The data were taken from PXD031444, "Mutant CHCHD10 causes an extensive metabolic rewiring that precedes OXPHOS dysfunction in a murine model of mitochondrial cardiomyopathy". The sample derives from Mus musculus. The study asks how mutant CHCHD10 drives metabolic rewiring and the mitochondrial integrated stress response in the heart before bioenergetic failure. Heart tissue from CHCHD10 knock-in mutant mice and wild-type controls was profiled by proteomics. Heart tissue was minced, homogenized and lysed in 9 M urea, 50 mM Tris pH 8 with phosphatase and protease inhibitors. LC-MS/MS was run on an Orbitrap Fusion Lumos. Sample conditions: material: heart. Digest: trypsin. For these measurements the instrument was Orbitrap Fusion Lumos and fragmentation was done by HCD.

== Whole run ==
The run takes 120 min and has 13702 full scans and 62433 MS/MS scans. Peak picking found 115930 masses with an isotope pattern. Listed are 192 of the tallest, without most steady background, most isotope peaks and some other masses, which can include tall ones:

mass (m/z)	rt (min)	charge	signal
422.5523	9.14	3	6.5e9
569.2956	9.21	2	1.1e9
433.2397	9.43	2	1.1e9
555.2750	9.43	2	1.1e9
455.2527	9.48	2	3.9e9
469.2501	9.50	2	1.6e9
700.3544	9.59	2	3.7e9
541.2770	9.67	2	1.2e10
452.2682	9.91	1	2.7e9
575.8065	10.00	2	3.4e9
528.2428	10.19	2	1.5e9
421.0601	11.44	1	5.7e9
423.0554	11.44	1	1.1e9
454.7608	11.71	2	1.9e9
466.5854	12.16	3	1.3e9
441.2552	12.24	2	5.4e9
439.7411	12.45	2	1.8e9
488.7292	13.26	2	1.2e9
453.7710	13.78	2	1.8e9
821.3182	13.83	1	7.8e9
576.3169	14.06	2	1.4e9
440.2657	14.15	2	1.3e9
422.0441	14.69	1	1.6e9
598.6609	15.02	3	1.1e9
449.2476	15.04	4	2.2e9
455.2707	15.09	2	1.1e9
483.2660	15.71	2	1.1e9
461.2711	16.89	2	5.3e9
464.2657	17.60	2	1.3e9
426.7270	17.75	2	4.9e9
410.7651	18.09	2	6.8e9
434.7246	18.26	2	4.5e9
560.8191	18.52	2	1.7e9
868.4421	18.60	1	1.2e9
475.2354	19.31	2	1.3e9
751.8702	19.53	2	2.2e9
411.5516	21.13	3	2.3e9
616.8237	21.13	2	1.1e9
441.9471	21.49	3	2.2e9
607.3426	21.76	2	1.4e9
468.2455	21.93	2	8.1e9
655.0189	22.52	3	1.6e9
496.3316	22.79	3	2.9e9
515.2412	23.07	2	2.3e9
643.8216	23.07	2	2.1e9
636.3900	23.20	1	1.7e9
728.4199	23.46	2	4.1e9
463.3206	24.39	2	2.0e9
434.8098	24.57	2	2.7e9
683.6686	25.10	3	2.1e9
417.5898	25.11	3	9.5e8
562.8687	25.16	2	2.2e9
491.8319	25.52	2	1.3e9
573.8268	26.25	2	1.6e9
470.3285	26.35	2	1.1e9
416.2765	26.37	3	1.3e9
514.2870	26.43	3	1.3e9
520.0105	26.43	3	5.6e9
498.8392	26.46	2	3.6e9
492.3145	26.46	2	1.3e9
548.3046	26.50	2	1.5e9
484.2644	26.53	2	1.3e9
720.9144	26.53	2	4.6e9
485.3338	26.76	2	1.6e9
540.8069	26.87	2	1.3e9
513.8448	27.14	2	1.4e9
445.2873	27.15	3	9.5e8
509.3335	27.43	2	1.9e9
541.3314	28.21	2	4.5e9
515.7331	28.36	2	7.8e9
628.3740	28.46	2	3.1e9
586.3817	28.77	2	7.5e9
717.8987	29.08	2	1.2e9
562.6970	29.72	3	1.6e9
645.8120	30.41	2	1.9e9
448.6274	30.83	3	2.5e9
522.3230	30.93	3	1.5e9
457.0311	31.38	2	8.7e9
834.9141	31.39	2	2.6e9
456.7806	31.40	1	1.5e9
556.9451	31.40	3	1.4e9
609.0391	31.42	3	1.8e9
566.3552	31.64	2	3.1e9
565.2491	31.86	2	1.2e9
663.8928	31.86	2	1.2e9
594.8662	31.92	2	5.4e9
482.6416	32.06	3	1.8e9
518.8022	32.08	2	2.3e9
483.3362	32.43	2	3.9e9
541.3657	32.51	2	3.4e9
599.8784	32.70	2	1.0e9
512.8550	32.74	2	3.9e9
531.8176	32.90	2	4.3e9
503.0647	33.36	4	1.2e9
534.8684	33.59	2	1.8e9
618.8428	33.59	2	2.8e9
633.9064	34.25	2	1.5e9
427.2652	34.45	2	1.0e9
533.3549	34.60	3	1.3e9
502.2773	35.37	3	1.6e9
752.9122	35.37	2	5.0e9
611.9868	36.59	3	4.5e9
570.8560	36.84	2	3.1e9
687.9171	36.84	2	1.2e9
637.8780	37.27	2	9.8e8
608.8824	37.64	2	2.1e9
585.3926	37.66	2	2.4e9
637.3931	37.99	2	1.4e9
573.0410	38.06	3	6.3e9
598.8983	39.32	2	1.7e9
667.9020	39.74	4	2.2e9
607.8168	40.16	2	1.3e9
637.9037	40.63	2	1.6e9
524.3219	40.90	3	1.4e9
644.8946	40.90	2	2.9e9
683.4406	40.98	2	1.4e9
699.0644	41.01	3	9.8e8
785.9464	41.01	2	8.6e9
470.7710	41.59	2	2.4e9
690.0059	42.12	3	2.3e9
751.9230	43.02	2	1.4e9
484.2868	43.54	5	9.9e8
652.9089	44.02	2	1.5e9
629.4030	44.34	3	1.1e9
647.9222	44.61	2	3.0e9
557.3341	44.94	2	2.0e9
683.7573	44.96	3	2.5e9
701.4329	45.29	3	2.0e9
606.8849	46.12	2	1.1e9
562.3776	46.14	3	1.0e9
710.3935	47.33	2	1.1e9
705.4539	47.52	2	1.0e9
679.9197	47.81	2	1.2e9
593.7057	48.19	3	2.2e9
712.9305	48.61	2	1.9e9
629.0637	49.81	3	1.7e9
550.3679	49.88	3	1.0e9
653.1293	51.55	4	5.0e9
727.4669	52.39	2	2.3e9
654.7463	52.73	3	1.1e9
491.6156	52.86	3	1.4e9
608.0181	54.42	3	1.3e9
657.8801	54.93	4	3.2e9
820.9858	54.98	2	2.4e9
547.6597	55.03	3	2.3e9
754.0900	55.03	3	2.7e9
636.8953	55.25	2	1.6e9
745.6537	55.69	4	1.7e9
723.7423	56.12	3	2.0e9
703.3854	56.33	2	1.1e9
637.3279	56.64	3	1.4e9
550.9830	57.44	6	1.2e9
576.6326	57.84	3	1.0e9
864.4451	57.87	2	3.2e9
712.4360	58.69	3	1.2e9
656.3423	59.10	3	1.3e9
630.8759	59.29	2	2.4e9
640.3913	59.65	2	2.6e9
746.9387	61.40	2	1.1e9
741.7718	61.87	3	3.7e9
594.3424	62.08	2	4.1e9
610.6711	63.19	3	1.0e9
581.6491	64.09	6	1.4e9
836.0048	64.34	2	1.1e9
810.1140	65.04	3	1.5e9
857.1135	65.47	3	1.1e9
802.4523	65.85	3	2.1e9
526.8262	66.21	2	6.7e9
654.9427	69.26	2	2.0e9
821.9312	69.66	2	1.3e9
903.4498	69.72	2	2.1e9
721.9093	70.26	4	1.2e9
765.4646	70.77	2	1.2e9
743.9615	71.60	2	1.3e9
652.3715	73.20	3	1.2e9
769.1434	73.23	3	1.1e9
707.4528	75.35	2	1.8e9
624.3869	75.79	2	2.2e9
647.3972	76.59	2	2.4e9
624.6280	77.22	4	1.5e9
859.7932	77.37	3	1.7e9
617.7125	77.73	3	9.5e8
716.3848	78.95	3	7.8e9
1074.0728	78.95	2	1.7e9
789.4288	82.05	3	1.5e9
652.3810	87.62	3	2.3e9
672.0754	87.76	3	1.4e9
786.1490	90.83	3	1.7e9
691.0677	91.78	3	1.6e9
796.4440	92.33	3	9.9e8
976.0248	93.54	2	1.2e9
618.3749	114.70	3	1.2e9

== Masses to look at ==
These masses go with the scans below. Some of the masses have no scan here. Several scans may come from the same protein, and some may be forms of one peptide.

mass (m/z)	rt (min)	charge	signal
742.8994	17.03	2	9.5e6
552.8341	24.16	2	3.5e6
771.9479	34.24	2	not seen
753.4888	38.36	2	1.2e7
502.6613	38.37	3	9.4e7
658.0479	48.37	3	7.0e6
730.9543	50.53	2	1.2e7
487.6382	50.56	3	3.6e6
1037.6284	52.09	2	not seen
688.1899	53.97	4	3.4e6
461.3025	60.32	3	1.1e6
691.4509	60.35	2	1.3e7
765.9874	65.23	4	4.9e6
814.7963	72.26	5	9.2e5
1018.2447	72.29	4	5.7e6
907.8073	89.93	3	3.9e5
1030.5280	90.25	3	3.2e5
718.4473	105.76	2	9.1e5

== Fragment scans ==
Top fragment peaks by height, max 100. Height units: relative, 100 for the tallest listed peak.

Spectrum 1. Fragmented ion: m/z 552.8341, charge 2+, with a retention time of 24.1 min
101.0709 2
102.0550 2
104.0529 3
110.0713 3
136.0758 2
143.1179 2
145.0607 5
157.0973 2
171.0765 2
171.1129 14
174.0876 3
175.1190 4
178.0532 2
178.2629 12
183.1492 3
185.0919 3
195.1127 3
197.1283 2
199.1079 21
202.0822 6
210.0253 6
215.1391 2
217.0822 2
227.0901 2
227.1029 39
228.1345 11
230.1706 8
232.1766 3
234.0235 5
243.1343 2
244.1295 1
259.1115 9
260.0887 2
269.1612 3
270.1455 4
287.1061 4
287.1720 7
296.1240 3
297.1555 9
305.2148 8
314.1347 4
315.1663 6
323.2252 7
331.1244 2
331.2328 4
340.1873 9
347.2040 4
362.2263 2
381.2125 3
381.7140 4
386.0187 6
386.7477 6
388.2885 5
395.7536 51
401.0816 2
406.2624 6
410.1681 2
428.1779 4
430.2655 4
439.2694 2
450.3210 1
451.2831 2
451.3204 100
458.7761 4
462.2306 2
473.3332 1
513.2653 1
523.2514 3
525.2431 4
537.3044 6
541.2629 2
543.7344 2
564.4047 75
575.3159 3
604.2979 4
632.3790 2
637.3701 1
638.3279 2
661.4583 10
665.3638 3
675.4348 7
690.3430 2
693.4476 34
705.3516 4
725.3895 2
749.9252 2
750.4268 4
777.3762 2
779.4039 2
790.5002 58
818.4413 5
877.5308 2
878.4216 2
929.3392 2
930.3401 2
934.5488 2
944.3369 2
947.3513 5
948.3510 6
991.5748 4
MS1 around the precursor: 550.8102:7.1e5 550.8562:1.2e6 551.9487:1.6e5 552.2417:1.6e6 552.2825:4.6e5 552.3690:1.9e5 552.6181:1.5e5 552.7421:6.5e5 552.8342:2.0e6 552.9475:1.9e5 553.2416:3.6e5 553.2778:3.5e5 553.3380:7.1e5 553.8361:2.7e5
Peak identities: 102.0550 E immonium; 143.1179 a_2+; 145.0607 int. GS; 157.0973 int. SP-CO; 171.1129 b_2+; 185.0919 int. SP; 199.1079 int. PE-CO; 202.0822 int. GGS; 215.1391 int. EI-CO; 227.1029 int. PE; 228.1345 b_3+; 243.1343 int. EI; 287.1720 a_4+; 296.1240 int. SPE-H2O; 297.1555 b_4-H2O+; 305.2148 cleaved tag; 314.1347 int. SPE; 315.1663 b_4+; 340.1873 int. PEI; 386.7477 y_4-H2O++; 395.7536 y_4++; 430.2655 y_5-H2O++; 439.2694 y_5++; 451.3204 y_1+; 458.7761 y_6-H2O++; 513.2653 a_6+; 523.2514 b_6-H2O+; 541.2629 b_6+; 564.4047 y_2+; 675.4348 y_3-H2O+; 693.4476 y_3+; 790.5002 y_4+; 877.5308 y_5+; 934.5488 y_6+; 991.5748 y_7+
Best candidate: IGGSPEIK(tmtpro)
Certainty: 99%
Could also be: none found
Protein: Titin (Ttn, A2ASS6)

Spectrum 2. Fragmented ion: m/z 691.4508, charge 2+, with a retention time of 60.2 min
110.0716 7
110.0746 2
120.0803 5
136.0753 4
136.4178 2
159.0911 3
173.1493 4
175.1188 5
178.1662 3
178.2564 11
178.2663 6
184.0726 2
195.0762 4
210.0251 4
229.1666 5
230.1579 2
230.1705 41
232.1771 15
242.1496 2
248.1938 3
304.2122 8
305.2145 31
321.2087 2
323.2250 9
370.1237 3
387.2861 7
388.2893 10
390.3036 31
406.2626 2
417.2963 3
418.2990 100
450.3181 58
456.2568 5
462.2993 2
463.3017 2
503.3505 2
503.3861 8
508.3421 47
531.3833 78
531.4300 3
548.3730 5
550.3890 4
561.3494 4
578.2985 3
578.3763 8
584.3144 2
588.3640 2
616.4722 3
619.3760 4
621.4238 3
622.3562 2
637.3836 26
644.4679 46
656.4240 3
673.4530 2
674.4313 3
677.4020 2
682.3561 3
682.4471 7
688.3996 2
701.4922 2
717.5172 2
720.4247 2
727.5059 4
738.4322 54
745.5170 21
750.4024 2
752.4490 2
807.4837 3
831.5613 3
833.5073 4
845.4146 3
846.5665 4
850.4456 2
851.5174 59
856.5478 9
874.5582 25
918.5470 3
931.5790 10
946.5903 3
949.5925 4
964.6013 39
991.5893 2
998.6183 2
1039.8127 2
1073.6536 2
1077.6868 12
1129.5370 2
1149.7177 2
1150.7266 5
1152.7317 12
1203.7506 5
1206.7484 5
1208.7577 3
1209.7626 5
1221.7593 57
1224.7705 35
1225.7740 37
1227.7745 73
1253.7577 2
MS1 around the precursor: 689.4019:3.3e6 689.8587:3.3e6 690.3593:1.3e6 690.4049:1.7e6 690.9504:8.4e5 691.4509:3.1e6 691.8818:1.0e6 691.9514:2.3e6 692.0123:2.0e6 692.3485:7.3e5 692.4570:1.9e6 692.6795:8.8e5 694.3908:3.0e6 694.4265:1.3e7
Peak identities: 305.2145 cleaved tag; 390.3036 a_1+; 418.2990 b_1+; 503.3861 a_2+; 508.3421 y_2+; 531.3833 b_2+; 616.4722 a_3+; 619.3760 y_3-H2O+; 637.3836 y_3+; 644.4679 b_3+; 682.4471 parent-H2O++; 717.5172 a_4+; 720.4247 y_4-H2O+; 727.5059 b_4-H2O+; 738.4322 y_4+; 745.5170 b_4+; 833.5073 y_5-H2O+; 846.5665 a_5+; 851.5174 y_5+; 856.5478 b_5-H2O+; 874.5582 b_5+; 931.5790 b_6+; 946.5903 y_6-H2O+; 964.6013 y_6+
Best candidate: (tmtpro)-LILTEGK(tmtpro)
Certainty: 98%
Could also be: none found
Protein: Titin (Ttn, A2ASS6) (or a close relative)

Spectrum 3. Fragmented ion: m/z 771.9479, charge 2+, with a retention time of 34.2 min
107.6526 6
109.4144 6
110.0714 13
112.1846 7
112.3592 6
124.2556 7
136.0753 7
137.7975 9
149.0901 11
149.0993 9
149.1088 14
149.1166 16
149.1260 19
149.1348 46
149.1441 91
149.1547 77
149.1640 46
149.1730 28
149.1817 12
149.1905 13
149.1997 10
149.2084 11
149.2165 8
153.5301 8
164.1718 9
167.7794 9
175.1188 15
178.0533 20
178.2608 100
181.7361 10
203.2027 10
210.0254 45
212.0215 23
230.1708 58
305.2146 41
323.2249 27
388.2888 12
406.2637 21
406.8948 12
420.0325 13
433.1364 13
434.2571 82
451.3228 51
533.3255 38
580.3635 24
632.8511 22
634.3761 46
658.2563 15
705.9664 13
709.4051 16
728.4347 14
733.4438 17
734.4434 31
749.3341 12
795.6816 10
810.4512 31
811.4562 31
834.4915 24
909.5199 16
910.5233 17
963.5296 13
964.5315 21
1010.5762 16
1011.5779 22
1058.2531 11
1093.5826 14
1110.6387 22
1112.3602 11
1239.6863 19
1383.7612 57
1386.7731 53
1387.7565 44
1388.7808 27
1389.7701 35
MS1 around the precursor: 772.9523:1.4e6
Peak identities: 305.2146 cleaved tag; 406.2637 a_1+; 434.2571 b_1+; 451.3228 y_1+; 533.3255 b_2+; 580.3635 y_2+; 634.3761 b_3+; 709.4051 y_3+; 733.4438 b_4+; 810.4512 y_4+; 811.4562 y_4+ M+1; 834.4915 b_5+; 909.5199 y_5+; 910.5233 y_5+ M+1; 963.5296 b_6+; 1010.5762 y_6+
Best candidate: (tmtpro)-EVTVTEEK(tmtpro)
Certainty: 99%
Could also be: none found
Protein: Titin (Ttn, A2ASS6)

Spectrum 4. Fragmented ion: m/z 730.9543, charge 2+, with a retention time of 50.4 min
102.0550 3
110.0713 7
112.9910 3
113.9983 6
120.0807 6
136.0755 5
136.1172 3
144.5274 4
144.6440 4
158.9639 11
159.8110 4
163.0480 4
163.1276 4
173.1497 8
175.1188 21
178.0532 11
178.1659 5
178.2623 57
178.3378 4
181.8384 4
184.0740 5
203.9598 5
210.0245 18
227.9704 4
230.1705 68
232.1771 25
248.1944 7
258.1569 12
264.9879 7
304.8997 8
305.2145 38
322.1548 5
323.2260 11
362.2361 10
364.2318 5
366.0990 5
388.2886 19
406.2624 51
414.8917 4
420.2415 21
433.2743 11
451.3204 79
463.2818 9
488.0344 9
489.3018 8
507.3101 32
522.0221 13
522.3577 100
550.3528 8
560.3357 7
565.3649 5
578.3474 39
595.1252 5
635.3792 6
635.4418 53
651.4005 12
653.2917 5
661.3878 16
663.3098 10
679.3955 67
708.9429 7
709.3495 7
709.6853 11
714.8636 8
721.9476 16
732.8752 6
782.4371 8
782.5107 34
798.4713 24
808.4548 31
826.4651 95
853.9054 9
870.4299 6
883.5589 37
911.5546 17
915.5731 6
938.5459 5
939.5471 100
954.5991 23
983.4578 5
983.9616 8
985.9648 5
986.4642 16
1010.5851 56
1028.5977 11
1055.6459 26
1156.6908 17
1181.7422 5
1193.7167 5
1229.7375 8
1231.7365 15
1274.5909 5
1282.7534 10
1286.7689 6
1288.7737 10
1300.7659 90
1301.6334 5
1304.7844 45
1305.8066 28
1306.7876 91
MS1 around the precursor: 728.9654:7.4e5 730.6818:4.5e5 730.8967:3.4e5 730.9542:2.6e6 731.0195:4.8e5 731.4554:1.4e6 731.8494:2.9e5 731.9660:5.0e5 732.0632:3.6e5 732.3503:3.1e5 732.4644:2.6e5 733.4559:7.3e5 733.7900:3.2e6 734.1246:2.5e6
Peak identities: 120.0807 F immonium; 305.2145 cleaved tag; 406.2624 b_1+; 433.2743 y_5-H2O++; 451.3204 y_1+; 489.3018 b_2-H2O+; 507.3101 b_2+; 522.3577 y_2+; 550.3528 a_3+; 560.3357 b_3-H2O+; 578.3474 b_3+; 635.4418 y_3+; 651.4005 a_4+; 661.3878 b_4-H2O+; 679.3955 b_4+; 721.9476 parent-H2O++; 782.5107 y_4+; 798.4713 a_5+; 808.4548 b_5-H2O+; 826.4651 b_5+; 883.5589 y_5+; 911.5546 a_6+; 939.5471 b_6+; 954.5991 y_6+; 1010.5851 b_7+; 1055.6459 y_7+
Best candidate: (tmtpro)-TTATFIAK(tmtpro)
Certainty: 99%
Could also be: none found
Protein: Titin (Ttn, A2ASS6)

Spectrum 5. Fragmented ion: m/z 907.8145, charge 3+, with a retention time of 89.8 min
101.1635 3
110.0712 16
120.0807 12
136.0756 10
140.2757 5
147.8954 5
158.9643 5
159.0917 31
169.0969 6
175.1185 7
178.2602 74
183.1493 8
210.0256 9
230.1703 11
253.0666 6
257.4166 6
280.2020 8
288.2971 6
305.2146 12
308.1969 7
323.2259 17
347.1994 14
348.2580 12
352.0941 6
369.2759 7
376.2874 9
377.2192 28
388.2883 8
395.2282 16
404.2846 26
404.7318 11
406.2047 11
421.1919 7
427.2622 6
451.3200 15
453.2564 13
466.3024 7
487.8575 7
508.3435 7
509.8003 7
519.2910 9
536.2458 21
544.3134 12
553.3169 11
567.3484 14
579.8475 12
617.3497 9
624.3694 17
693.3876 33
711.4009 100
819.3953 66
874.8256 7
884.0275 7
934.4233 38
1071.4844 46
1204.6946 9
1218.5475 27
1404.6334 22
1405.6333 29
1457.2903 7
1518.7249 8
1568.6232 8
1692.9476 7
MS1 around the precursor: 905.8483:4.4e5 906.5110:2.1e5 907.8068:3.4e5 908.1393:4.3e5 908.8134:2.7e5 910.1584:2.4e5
Peak identities: 110.0712 H immonium; 120.0807 F immonium; 136.0756 Y immonium; 159.0917 W immonium; 175.1185 y_1+; 305.2146 cleaved tag; 308.1969 int. PPI; 376.2874 a_1+; 395.2282 int. SPPI; 404.2846 b_1+; 406.2047 y_4+; 519.2910 y_5+; 536.2458 y_10++; 567.3484 b_2+; 624.3694 b_3+; 693.3876 b_4-H2O+; 711.4009 b_4+; 819.3953 y_8+; 934.4233 y_9+; 1071.4844 y_10+; 1204.6946 b_9+; 1218.5475 y_11+; 1404.6334 y_12+; 1405.6333 y_12+ M+1
Best candidate: (tmtpro)-VYGSPPISVLWFHDGNEISSGR
Certainty: 90%
Could also be: none found
Protein: Titin (Ttn, A2ASS6)

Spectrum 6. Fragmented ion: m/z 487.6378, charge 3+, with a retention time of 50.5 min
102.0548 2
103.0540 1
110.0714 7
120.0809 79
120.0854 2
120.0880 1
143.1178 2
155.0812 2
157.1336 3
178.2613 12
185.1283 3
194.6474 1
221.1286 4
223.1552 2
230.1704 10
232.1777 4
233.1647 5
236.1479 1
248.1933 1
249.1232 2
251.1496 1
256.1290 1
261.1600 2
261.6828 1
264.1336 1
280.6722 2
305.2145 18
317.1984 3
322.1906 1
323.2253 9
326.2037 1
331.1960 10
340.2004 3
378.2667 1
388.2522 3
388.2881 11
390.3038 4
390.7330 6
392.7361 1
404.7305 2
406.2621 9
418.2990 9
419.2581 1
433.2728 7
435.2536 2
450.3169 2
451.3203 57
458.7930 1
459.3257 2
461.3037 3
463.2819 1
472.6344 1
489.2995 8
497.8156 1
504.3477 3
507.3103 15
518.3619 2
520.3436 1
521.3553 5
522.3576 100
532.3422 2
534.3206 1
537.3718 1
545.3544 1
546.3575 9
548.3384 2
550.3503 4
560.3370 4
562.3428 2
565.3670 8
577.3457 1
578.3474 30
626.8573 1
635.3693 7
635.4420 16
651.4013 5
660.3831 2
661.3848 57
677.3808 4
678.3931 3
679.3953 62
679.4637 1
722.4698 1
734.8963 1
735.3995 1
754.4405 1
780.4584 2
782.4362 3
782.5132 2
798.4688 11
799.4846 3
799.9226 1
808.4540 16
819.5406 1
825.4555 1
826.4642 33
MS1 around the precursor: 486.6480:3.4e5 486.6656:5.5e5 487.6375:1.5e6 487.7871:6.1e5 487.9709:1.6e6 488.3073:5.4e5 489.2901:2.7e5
The same neutral mass as scan 4, at another charge and at about the same time. Shared peaks include scan 4's b_2+, b_3+, b_4+, b_5+, y_1+, y_2+, y_3+ and y_4+.
Peak identities: 120.0809 F immonium; 157.1336 int. IA-CO; 185.1283 int. IA; 221.1286 int. TF-CO; 233.1647 int. FI-CO; 249.1232 int. TF; 261.1600 int. FI; 261.6828 y_2++; 305.2145 cleaved tag; 378.2667 a_1+; 406.2621 b_1+; 433.2728 y_5-H2O++; 451.3203 y_1+; 489.2995 b_2-H2O+; 504.3477 y_2-H2O+; 507.3103 b_2+; 522.3576 y_2+; 550.3503 a_3+; 560.3370 b_3-H2O+; 578.3474 b_3+; 635.4420 y_3+; 651.4013 a_4+; 661.3848 b_4-H2O+; 679.3953 b_4+; 782.5132 y_4+; 798.4688 a_5+; 808.4540 b_5-H2O+; 826.4642 b_5+
Best candidate: (tmtpro)-TTATFIAK(tmtpro)
Certainty: 99%
Could also be: none found
Protein: Titin (Ttn, A2ASS6)

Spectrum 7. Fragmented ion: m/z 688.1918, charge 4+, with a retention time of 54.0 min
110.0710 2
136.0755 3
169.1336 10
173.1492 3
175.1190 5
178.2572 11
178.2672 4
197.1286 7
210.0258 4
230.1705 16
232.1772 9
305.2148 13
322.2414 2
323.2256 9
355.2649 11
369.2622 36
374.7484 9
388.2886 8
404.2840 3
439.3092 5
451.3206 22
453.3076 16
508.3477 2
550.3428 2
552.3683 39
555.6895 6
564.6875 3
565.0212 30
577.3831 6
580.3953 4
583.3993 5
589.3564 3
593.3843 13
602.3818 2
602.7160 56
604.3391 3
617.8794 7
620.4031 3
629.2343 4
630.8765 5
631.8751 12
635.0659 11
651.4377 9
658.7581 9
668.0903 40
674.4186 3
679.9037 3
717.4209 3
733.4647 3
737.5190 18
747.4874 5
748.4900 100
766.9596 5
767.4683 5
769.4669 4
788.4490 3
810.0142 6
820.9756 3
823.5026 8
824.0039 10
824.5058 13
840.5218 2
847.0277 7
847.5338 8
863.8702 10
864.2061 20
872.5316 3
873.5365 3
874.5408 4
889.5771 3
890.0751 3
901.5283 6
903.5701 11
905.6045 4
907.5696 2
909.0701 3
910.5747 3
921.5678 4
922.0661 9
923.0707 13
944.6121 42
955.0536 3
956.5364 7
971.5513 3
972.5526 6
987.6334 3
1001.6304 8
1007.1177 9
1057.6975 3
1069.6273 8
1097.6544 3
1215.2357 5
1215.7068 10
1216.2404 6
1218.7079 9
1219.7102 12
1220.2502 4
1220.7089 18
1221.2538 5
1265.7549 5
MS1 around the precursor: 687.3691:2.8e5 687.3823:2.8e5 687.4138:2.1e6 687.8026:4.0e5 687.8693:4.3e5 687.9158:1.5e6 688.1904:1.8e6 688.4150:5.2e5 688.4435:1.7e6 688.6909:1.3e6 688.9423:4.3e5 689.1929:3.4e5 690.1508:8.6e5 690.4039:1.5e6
Peak identities: 169.1336 int. PV-CO; 197.1286 int. PV; 305.2148 cleaved tag; 369.2622 b_1++; 374.7484 y_4++; 451.3206 y_1+; 453.3076 b_3++; 552.3683 y_2+; 565.0212 b_7+++; 602.7160 b_8+++; 630.8765 b_6++; 635.0659 b_9+++; 651.4377 y_3+; 668.0903 b_10+++; 733.4647 b_12+++; 737.5190 b_1+; 748.4900 y_4+; 788.4490 int. PEEK(tmtpro); 847.0277 b_7++; 847.5338 b_7++ M+1; 874.5408 y_10++; 901.5283 int. PEEK(tmtpro)I; 903.5701 b_8++; 905.6045 b_3+; 923.0707 y_11++; 944.6121 y_6+; 956.5364 int. PAPEEK(tmtpro); 1001.6304 b_10++; 1007.1177 y_13++; 1057.6975 y_7+
Best candidate: (tmtpro)-K(tmtpro)PAPEEK(tmtpro)IPVPVTK(tmtpro)
Certainty: 99%
Could also be: none found
Protein: Titin (Ttn, A2ASS6)

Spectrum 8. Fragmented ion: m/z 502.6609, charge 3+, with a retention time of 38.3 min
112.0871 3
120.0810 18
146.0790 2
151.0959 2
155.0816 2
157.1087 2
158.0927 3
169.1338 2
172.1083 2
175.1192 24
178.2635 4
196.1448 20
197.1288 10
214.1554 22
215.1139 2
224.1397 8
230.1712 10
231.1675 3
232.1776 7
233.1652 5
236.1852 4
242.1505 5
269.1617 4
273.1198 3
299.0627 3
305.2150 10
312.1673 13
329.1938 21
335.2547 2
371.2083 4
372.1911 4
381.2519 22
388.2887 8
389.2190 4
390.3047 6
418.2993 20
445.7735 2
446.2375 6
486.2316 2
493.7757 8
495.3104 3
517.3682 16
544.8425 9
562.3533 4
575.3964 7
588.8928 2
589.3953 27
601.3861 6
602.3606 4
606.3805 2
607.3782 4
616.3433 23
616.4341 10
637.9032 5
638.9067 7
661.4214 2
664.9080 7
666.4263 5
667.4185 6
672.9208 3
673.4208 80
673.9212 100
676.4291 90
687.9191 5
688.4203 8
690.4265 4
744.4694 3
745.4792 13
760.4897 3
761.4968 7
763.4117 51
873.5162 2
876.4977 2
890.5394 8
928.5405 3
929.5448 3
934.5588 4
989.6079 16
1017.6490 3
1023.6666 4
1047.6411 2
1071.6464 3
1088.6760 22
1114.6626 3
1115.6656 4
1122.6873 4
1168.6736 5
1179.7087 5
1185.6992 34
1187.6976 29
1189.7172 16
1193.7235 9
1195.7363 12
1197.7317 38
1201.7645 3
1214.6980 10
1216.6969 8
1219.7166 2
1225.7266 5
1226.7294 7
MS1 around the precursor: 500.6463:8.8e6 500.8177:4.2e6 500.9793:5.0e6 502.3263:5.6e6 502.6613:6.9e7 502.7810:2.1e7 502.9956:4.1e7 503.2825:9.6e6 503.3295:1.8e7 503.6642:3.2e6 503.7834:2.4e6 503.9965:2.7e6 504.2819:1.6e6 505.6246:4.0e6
Peak identities: 112.0871 R-NH3 immonium; 157.1087 y_1-H2O+; 158.0927 y_1-NH3+; 175.1192 y_1+; 215.1139 y_2-NH3+; 305.2150 cleaved tag; 312.1673 y_3-NH3+; 329.1938 y_3+; 381.2519 y_4++; 390.3047 a_1+; 418.2993 b_1+; 445.7735 y_5++; 495.3104 y_6++; 517.3682 b_2+; 544.8425 y_7++; 589.3953 b_5++; 616.4341 b_3+; 661.4214 int. VEK(tmtpro); 666.4263 b_7++; 744.4694 y_4-NH3+; 745.4792 b_4+; 760.4897 int. VVEK(tmtpro); 761.4968 y_4+; 873.5162 y_5-NH3+; 890.5394 y_5+; 989.6079 y_6+; 1071.6464 y_7-NH3+; 1088.6760 y_7+
Best candidate: (tmtpro)-IVVEK(tmtpro)PGR
Certainty: 99%
Could also be: none found
Protein: Titin (Ttn, A2ASS6)

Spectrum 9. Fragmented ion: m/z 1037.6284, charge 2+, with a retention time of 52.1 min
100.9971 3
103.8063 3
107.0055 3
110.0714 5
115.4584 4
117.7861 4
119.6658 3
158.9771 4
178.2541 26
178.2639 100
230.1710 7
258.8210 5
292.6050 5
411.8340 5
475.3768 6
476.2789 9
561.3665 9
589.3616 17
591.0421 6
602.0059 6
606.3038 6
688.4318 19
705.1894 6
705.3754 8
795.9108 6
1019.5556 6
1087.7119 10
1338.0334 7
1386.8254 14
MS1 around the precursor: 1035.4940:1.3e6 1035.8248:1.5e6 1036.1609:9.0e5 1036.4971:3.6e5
Peak identities: 476.2789 b_2+; 561.3665 a_3+; 589.3616 b_3+; 688.4318 b_4+; 1087.7119 y_4+; 1386.8254 y_7+
Best candidate: (tmtpro)-GNLVPSDGK(tmtpro)FK(tmtpro)
Certainty: 85%
Could also be: none found
Protein: Titin (Ttn, A2ASS6)

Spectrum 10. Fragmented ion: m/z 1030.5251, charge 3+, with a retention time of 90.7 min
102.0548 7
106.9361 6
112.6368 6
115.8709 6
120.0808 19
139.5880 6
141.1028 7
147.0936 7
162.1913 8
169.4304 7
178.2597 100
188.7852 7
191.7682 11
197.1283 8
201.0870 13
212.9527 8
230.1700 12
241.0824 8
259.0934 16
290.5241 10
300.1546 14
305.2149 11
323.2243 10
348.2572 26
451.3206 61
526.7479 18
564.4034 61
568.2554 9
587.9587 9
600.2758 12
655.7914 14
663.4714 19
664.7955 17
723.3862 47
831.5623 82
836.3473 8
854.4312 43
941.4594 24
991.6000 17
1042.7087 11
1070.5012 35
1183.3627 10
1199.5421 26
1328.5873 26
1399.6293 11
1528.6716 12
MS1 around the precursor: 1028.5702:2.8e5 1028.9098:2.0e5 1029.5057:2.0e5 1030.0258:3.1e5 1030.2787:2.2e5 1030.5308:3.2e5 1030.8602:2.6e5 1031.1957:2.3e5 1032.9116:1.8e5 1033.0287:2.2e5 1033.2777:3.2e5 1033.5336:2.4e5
Peak identities: 102.0548 E immonium; 201.0870 int. EA; 241.0824 int. Q(deam)E-H2O; 259.0934 int. Q(deam)E; 300.1546 int. LAD; 305.2149 cleaved tag; 451.3206 y_1+; 564.4034 y_2+; 663.4714 y_3+; 723.3862 b_4+; 831.5623 y_5+; 854.4312 b_5+; 941.4594 b_6+; 991.6000 y_6+; 1070.5012 b_7+; 1199.5421 b_8+; 1328.5873 b_9+; 1399.6293 b_10+; 1528.6716 b_11+
Best candidate: (tmtpro)-TSTEMSQ(deam)EEAEGTLADLC(cam)PAVLK(tmtpro)
Certainty: 99%
Could also be: none found
Protein: Titin (Ttn, A2ASS6)

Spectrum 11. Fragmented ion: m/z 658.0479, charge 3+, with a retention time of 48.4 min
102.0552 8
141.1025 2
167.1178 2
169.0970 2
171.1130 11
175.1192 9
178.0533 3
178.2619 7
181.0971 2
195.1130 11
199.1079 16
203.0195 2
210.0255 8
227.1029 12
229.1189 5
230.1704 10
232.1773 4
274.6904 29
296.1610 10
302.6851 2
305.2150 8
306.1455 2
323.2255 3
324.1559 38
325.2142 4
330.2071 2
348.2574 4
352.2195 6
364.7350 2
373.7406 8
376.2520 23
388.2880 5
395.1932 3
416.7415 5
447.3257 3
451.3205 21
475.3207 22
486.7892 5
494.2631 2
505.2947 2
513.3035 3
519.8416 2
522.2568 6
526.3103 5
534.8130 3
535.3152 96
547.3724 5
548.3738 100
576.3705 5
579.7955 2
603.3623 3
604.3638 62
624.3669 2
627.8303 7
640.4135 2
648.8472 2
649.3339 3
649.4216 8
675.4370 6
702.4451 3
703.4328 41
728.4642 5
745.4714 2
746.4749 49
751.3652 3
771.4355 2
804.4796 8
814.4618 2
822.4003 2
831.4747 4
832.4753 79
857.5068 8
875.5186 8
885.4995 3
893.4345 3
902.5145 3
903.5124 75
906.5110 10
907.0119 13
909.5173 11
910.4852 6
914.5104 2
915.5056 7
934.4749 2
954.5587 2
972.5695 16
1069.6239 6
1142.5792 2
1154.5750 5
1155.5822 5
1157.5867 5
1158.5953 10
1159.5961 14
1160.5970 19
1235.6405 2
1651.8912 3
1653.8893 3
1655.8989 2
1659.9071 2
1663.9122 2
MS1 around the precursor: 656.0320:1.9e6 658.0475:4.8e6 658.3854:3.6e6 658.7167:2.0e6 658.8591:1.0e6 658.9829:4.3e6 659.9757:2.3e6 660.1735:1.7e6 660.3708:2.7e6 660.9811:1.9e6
Peak identities: 102.0552 E immonium; 141.1025 int. AP-CO; 167.1178 int. PP-CO; 169.0970 int. AP; 171.1130 int. PT-CO; 181.0971 int. PT-H2O; 195.1130 int. PP; 199.1079 int. PT; 227.1029 int. PE; 229.1189 int. VE; 274.6904 y_2++; 296.1610 int. PTP; 305.2150 cleaved tag; 306.1455 int. PPE-H2O; 324.1559 int. PPE; 325.2142 y_3++; 348.2574 a_1+; 364.7350 y_4-H2O++; 373.7406 y_4++; 376.2520 b_1+; 395.1932 int. EAPP; 447.3257 a_2+; 451.3205 y_1+; 475.3207 b_2+; 486.7892 y_6++; 522.2568 int. PPEPT; 526.3103 y_7-H2O++; 535.3152 y_7++; 548.3738 y_2+; 576.3705 a_3+; 604.3638 b_3+; 649.4216 y_3+; 675.4370 a_4+; 703.4328 b_4+; 728.4642 y_4-H2O+; 746.4749 y_4+; 804.4796 a_5+; 814.4618 b_5-H2O+; 832.4753 b_5+; 857.5068 y_5-H2O+; 875.5186 y_5+; 885.4995 b_6-H2O+; 903.5124 b_6+; 954.5587 y_6-H2O+; 972.5695 y_6+; 1069.6239 y_7+
Best candidate: (tmtpro)-AVEVEAPPEPTPK(tmtpro)
Certainty: 99%
Could also be: none found
Protein: Titin (Ttn, A2ASS6)

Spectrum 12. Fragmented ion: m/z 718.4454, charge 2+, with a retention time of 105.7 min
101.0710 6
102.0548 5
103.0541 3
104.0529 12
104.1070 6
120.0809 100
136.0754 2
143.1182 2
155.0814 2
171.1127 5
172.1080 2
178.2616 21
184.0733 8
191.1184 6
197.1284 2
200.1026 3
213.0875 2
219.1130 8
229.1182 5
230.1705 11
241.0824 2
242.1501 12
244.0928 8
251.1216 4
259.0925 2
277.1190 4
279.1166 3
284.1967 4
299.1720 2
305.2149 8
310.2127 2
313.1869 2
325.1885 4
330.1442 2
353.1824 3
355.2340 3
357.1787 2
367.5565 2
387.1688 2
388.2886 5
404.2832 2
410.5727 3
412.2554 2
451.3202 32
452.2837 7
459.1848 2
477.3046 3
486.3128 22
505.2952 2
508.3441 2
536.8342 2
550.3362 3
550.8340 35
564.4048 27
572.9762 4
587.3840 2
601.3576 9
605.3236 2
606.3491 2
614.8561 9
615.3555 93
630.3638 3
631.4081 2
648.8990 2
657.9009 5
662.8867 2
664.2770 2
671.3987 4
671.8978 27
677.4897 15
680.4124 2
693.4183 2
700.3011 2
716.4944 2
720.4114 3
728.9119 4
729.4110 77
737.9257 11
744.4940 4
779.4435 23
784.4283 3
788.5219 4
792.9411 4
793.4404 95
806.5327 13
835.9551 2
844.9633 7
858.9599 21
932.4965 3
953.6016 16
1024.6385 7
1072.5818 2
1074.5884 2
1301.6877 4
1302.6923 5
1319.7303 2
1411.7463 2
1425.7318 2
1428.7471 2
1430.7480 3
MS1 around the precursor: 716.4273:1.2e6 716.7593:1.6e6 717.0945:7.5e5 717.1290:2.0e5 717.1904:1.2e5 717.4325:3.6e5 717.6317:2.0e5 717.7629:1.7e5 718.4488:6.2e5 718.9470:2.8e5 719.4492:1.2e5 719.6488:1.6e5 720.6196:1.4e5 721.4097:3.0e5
Peak identities: 101.0710 Q immonium; 102.0548 E immonium; 120.0809 F immonium; 143.1182 a_2+; 171.1127 b_2+; 284.1967 b_3+; 305.2149 cleaved tag; 313.1869 int. LQA; 355.2340 int. LLQ; 412.2554 b_4+; 451.3202 y_1+; 477.3046 y_5++; 564.4048 y_2+; 630.3638 b_6+; 677.4897 y_3+; 788.5219 y_4-H2O+; 806.5327 y_4+; 953.6016 y_5+; 1024.6385 y_6+
Best candidate: GLLQAFELLK(tmtpro)
Certainty: 99%
Could also be: none found
Protein: Titin (Ttn, A2ASS6)

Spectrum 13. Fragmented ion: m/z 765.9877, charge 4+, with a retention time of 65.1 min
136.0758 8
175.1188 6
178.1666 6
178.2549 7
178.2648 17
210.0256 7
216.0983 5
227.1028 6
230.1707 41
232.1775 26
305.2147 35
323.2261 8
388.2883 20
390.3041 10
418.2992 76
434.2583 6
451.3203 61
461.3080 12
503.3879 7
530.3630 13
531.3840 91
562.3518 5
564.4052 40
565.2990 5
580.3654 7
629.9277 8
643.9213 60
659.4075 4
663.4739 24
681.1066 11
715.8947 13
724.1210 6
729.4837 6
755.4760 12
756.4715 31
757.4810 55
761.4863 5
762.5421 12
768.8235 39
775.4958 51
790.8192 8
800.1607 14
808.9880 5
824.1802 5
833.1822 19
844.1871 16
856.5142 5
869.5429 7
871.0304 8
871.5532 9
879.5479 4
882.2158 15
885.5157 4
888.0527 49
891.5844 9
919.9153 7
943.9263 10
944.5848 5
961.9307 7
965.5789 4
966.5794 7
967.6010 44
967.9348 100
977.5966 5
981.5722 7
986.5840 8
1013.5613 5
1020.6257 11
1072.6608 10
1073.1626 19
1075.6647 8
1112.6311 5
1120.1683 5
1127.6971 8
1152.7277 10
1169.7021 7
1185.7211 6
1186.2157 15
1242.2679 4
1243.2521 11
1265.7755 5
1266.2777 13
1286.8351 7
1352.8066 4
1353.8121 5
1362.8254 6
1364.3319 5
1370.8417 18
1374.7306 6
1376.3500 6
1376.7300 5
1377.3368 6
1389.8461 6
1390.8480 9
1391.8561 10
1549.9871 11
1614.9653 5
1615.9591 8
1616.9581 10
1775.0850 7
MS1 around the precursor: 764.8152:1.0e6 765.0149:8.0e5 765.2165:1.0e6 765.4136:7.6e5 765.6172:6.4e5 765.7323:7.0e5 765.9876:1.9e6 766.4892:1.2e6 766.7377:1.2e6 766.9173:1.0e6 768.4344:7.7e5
Peak identities: 227.1028 int. PE; 305.2147 cleaved tag; 390.3041 a_1+; 418.2992 b_1+; 451.3203 y_1+; 503.3879 a_2+; 530.3630 int. PK(tmtpro); 531.3840 b_2+; 562.3518 int. K(tmtpro)E; 564.4052 y_2+; 643.9213 b_6++; 659.4075 int. EPK(tmtpro); 663.4739 y_3+; 681.1066 b_10+++; 724.1210 b_11+++; 729.4837 a_4+; 755.4760 int. PK(tmtpro)PQ; 756.4715 b_8++; 757.4810 b_4+; 761.4863 parent-H2O++++; 762.5421 y_4+; 768.8235 y_12+++; 775.4958 y_8++; 800.1607 b_13+++; 833.1822 b_14+++; 844.1871 y_14+++; 888.0527 y_10++; 891.5844 y_5+; 981.5722 int. PEPK(tmtpro)PQ; 986.5840 int. PK(tmtpro)EEVV; 1013.5613 int. PQPK(tmtpro)EE; 1020.6257 y_6+; 1152.7277 y_12++; 1265.7755 y_14++; 1266.2777 y_14++ M+1; 1286.8351 b_6+; 1549.9871 y_8+; 1775.0850 y_10+
Best candidate: (tmtpro)-LLPEPK(tmtpro)PQPK(tmtpro)EEVVLK(tmtpro)
Certainty: 99%
Could also be: none found
Protein: Titin (Ttn, A2ASS6)

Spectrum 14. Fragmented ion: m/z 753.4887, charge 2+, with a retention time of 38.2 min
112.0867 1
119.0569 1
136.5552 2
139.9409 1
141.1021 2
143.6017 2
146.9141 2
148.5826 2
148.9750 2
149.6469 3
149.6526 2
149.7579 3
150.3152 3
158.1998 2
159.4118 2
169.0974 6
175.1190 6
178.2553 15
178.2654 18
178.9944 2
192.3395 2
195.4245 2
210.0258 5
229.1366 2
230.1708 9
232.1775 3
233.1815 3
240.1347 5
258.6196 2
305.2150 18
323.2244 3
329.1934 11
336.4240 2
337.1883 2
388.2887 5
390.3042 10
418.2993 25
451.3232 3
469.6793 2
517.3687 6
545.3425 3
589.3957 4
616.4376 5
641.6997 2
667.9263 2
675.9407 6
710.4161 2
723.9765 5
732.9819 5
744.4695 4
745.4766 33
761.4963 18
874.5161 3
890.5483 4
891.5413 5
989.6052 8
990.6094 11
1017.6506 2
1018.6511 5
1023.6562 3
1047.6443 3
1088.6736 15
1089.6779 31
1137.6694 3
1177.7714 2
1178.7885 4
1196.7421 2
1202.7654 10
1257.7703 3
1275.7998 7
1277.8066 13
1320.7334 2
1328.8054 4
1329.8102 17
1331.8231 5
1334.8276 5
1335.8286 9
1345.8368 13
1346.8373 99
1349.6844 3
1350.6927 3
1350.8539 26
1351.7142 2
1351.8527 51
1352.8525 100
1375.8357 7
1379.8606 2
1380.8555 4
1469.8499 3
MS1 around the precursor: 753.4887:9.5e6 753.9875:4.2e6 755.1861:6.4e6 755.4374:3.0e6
Same neutral mass as scan 8, in a different charge state and at about the same time. Shared peaks include scan 8's b_4+, b_5++, y_1+, y_3+, y_4+, y_5+, y_6+ and y_7+.
Peak identities: 112.0867 R-NH3 immonium; 175.1190 y_1+; 305.2150 cleaved tag; 329.1934 y_3+; 390.3042 a_1+; 418.2993 b_1+; 517.3687 b_2+; 589.3957 b_5++; 616.4376 b_3+; 745.4766 b_4+; 761.4963 y_4+; 890.5483 y_5+; 989.6052 y_6+; 1088.6736 y_7+; 1177.7714 b_5+
Best candidate: (tmtpro)-IVVEK(tmtpro)PGR
Certainty: 99%
Could also be: none found
Protein: Titin (Ttn, A2ASS6)

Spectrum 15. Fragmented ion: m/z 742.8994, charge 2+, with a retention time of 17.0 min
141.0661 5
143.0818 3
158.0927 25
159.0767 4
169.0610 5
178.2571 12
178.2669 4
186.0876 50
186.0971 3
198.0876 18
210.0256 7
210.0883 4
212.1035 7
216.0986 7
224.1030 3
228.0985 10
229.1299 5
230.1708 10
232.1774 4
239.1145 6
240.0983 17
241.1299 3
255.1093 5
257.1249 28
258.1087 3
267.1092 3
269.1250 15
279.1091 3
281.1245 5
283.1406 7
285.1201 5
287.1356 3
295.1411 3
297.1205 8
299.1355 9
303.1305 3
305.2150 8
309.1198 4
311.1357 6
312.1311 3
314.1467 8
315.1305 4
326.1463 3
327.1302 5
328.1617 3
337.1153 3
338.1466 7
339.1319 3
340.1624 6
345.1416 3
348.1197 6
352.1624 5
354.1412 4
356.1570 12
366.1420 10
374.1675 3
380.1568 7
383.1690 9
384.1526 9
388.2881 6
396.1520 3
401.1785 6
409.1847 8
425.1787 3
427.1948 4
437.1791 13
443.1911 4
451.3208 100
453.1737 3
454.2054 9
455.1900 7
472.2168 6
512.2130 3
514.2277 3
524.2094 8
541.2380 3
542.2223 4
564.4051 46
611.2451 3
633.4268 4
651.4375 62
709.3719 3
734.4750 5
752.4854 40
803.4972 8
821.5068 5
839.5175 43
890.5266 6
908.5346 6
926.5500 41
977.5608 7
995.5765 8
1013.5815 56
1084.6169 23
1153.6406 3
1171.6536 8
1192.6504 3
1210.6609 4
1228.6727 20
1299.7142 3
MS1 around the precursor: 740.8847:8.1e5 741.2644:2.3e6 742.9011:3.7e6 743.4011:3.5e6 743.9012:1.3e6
Peak identities: 141.0661 int. SA-H2O; 143.0818 int. AA; 158.0927 a_2+; 159.0767 int. SA; 169.0610 b_2-NH3+; 186.0876 b_2+; 198.0876 int. AGS-H2O; 216.0986 int. AGS; 229.1299 a_3+; 239.1145 b_3-H2O+; 240.0983 b_3-NH3+; 257.1249 b_3+; 287.1356 int. AAGS; 297.1205 b_4-NH3+; 303.1305 int. GSAS; 305.2150 cleaved tag; 314.1467 b_4+; 383.1690 b_5-H2O+; 384.1526 b_5-NH3+; 401.1785 b_5+; 451.3208 y_1+; 454.2054 b_6-H2O+; 455.1900 b_6-NH3+; 472.2168 b_6+; 541.2380 b_7-H2O+; 542.2223 b_7-NH3+; 564.4051 y_2+; 633.4268 y_3-H2O+; 651.4375 y_3+; 734.4750 y_4-H2O+; 752.4854 y_4+; 821.5068 y_5-H2O+; 839.5175 y_5+; 908.5346 y_6-H2O+; 926.5500 y_6+; 995.5765 y_7-H2O+; 1013.5815 y_7+; 1084.6169 y_8+; 1153.6406 y_9-H2O+; 1171.6536 y_9+; 1210.6609 y_10-H2O+; 1228.6727 y_10+; 1299.7142 y_11+
Best candidate: NAAGSASSSTSLK(tmtpro)
Certainty: 99%
Could also be: none found
Protein: Titin (Ttn, A2ASS6)

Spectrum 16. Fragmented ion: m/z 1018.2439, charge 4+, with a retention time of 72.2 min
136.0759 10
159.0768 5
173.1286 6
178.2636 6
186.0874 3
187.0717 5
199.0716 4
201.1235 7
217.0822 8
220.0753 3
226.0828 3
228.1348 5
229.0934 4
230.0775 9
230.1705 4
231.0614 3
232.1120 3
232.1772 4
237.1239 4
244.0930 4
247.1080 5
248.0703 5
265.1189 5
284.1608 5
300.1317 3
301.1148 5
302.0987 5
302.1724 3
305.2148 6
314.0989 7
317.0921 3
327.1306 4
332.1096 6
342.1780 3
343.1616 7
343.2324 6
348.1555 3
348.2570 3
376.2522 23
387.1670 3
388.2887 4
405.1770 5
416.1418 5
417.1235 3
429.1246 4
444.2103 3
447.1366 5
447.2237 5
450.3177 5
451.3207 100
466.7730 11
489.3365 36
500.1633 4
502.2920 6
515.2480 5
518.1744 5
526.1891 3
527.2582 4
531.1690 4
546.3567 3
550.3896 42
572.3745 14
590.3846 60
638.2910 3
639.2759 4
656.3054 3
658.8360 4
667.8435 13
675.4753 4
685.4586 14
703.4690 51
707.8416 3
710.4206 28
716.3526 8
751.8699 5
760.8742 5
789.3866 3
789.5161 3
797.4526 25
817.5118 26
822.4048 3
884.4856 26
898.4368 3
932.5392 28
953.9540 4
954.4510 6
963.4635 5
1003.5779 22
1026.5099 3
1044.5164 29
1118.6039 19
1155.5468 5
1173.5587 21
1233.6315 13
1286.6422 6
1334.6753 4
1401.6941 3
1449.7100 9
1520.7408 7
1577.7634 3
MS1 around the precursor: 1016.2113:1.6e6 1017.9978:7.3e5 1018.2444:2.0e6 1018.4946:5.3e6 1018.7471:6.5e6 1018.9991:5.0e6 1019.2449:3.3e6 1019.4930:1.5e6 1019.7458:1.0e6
Peak identities: 136.0759 Y immonium; 159.0768 int. GT; 173.1286 int. TV-CO; 186.0874 int. NA; 187.0717 int. DA; 199.0716 int. DT-H2O; 201.1235 int. TV; 217.0822 int. DT; 220.0753 int. C(cam)S-CO; 226.0828 int. EN-H2O; 228.1348 int. IN; 229.0934 int. NN; 230.0775 int. ND; 231.0614 int. DD; 237.1239 int. TY-CO; 244.0930 int. EN; 247.1080 int. TY-H2O; 248.0703 int. C(cam)S; 265.1189 int. TY; 284.1608 int. TVT-H2O; 300.1317 int. NAN; 301.1148 int. NDA; 302.0987 int. DAD; 302.1724 int. TVT; 305.2148 cleaved tag; 314.0989 int. DDT-H2O; 332.1096 int. DDT; 342.1780 int. NNL; 343.1616 int. IND; 348.2570 a_1+; 376.2522 b_1+; 416.1418 int. NDAD; 417.1235 int. DADD; 444.2103 int. TIND; 447.1366 int. DDTD; 451.3207 y_1+; 489.3365 b_2+; 550.3896 y_2+; 572.3745 b_3-H2O+; 590.3846 b_3+; 675.4753 a_4+; 685.4586 b_4-H2O+; 703.4690 b_4+; 710.4206 y_3+; 789.5161 a_5+; 797.4526 y_4+; 817.5118 b_5+; 884.4856 y_5+; 932.5392 b_6+; 1003.5779 b_7+; 1026.5099 y_6-H2O+; 1044.5164 y_6+; 1118.6039 b_8+; 1155.5468 y_7-H2O+; 1173.5587 y_7+; 1233.6315 b_9+; 1286.6422 y_8+; 1334.6753 b_10+; 1449.7100 b_11+; 1520.7408 b_12+; 1577.7634 b_13+
Best candidate: (tmtpro)-ALTINDADDTDAGTYTVTVENANNLEC(cam)SSC(cam)VK(tmtpro)
Certainty: 99%
Could also be: none found
Protein: Titin (Ttn, A2ASS6)

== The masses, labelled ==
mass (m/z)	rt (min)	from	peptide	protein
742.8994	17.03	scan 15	NAAGSASSSTSLK(tmtpro)	Ttn
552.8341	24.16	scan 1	IGGSPEIK(tmtpro)	Ttn
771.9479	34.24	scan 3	(tmtpro)-EVTVTEEK(tmtpro)	Ttn
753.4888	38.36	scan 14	(tmtpro)-IVVEK(tmtpro)PGR	Ttn
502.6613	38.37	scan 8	(tmtpro)-IVVEK(tmtpro)PGR	Ttn
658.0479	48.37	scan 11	(tmtpro)-AVEVEAPPEPTPK(tmtpro)	Ttn
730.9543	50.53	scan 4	(tmtpro)-TTATFIAK(tmtpro)	Ttn
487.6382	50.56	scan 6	(tmtpro)-TTATFIAK(tmtpro)	Ttn
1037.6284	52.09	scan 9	(tmtpro)-GNLVPSDGK(tmtpro)FK(tmtpro)	Ttn
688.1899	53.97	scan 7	(tmtpro)-K(tmtpro)PAPEEK(tmtpro)IPVPVTK(tmtpro)	Ttn
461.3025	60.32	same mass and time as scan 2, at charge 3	(tmtpro)-LILTEGK(tmtpro)	Ttn (or a close relative)
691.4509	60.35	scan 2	(tmtpro)-LILTEGK(tmtpro)	Ttn (or a close relative)
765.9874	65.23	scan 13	(tmtpro)-LLPEPK(tmtpro)PQPK(tmtpro)EEVVLK(tmtpro)	Ttn
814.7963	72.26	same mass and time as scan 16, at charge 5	(tmtpro)-ALTINDADDTDAGTYTVTVENANNLEC(cam)SSC(cam)VK(tmtpro)	Ttn
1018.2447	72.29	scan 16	(tmtpro)-ALTINDADDTDAGTYTVTVENANNLEC(cam)SSC(cam)VK(tmtpro)	Ttn
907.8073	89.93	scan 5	(tmtpro)-VYGSPPISVLWFHDGNEISSGR	Ttn
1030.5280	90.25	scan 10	(tmtpro)-TSTEMSQ(deam)EEAEGTLADLC(cam)PAVLK(tmtpro)	Ttn
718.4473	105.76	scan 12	GLLQAFELLK(tmtpro)	Ttn

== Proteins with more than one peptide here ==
- Scans 1, 2, 3, 4, 5, 6, 7, 8, 9, 10, 11, 12, 13, 14, 15 and 16: 14 peptides of Titin (Ttn, A2ASS6). These scans cover residues 4233-4255, 4286-4296, 8217-8224, 8270-8282, 8593-8614, 9032-9038, 9357-9364, 9493-9502, 10237-10250, 10592-10599, 12726-12741, 12775-12787, 13039-13046 and 13057-13088 of its 35213 residues. 1 of the peptides could also come from a close relative.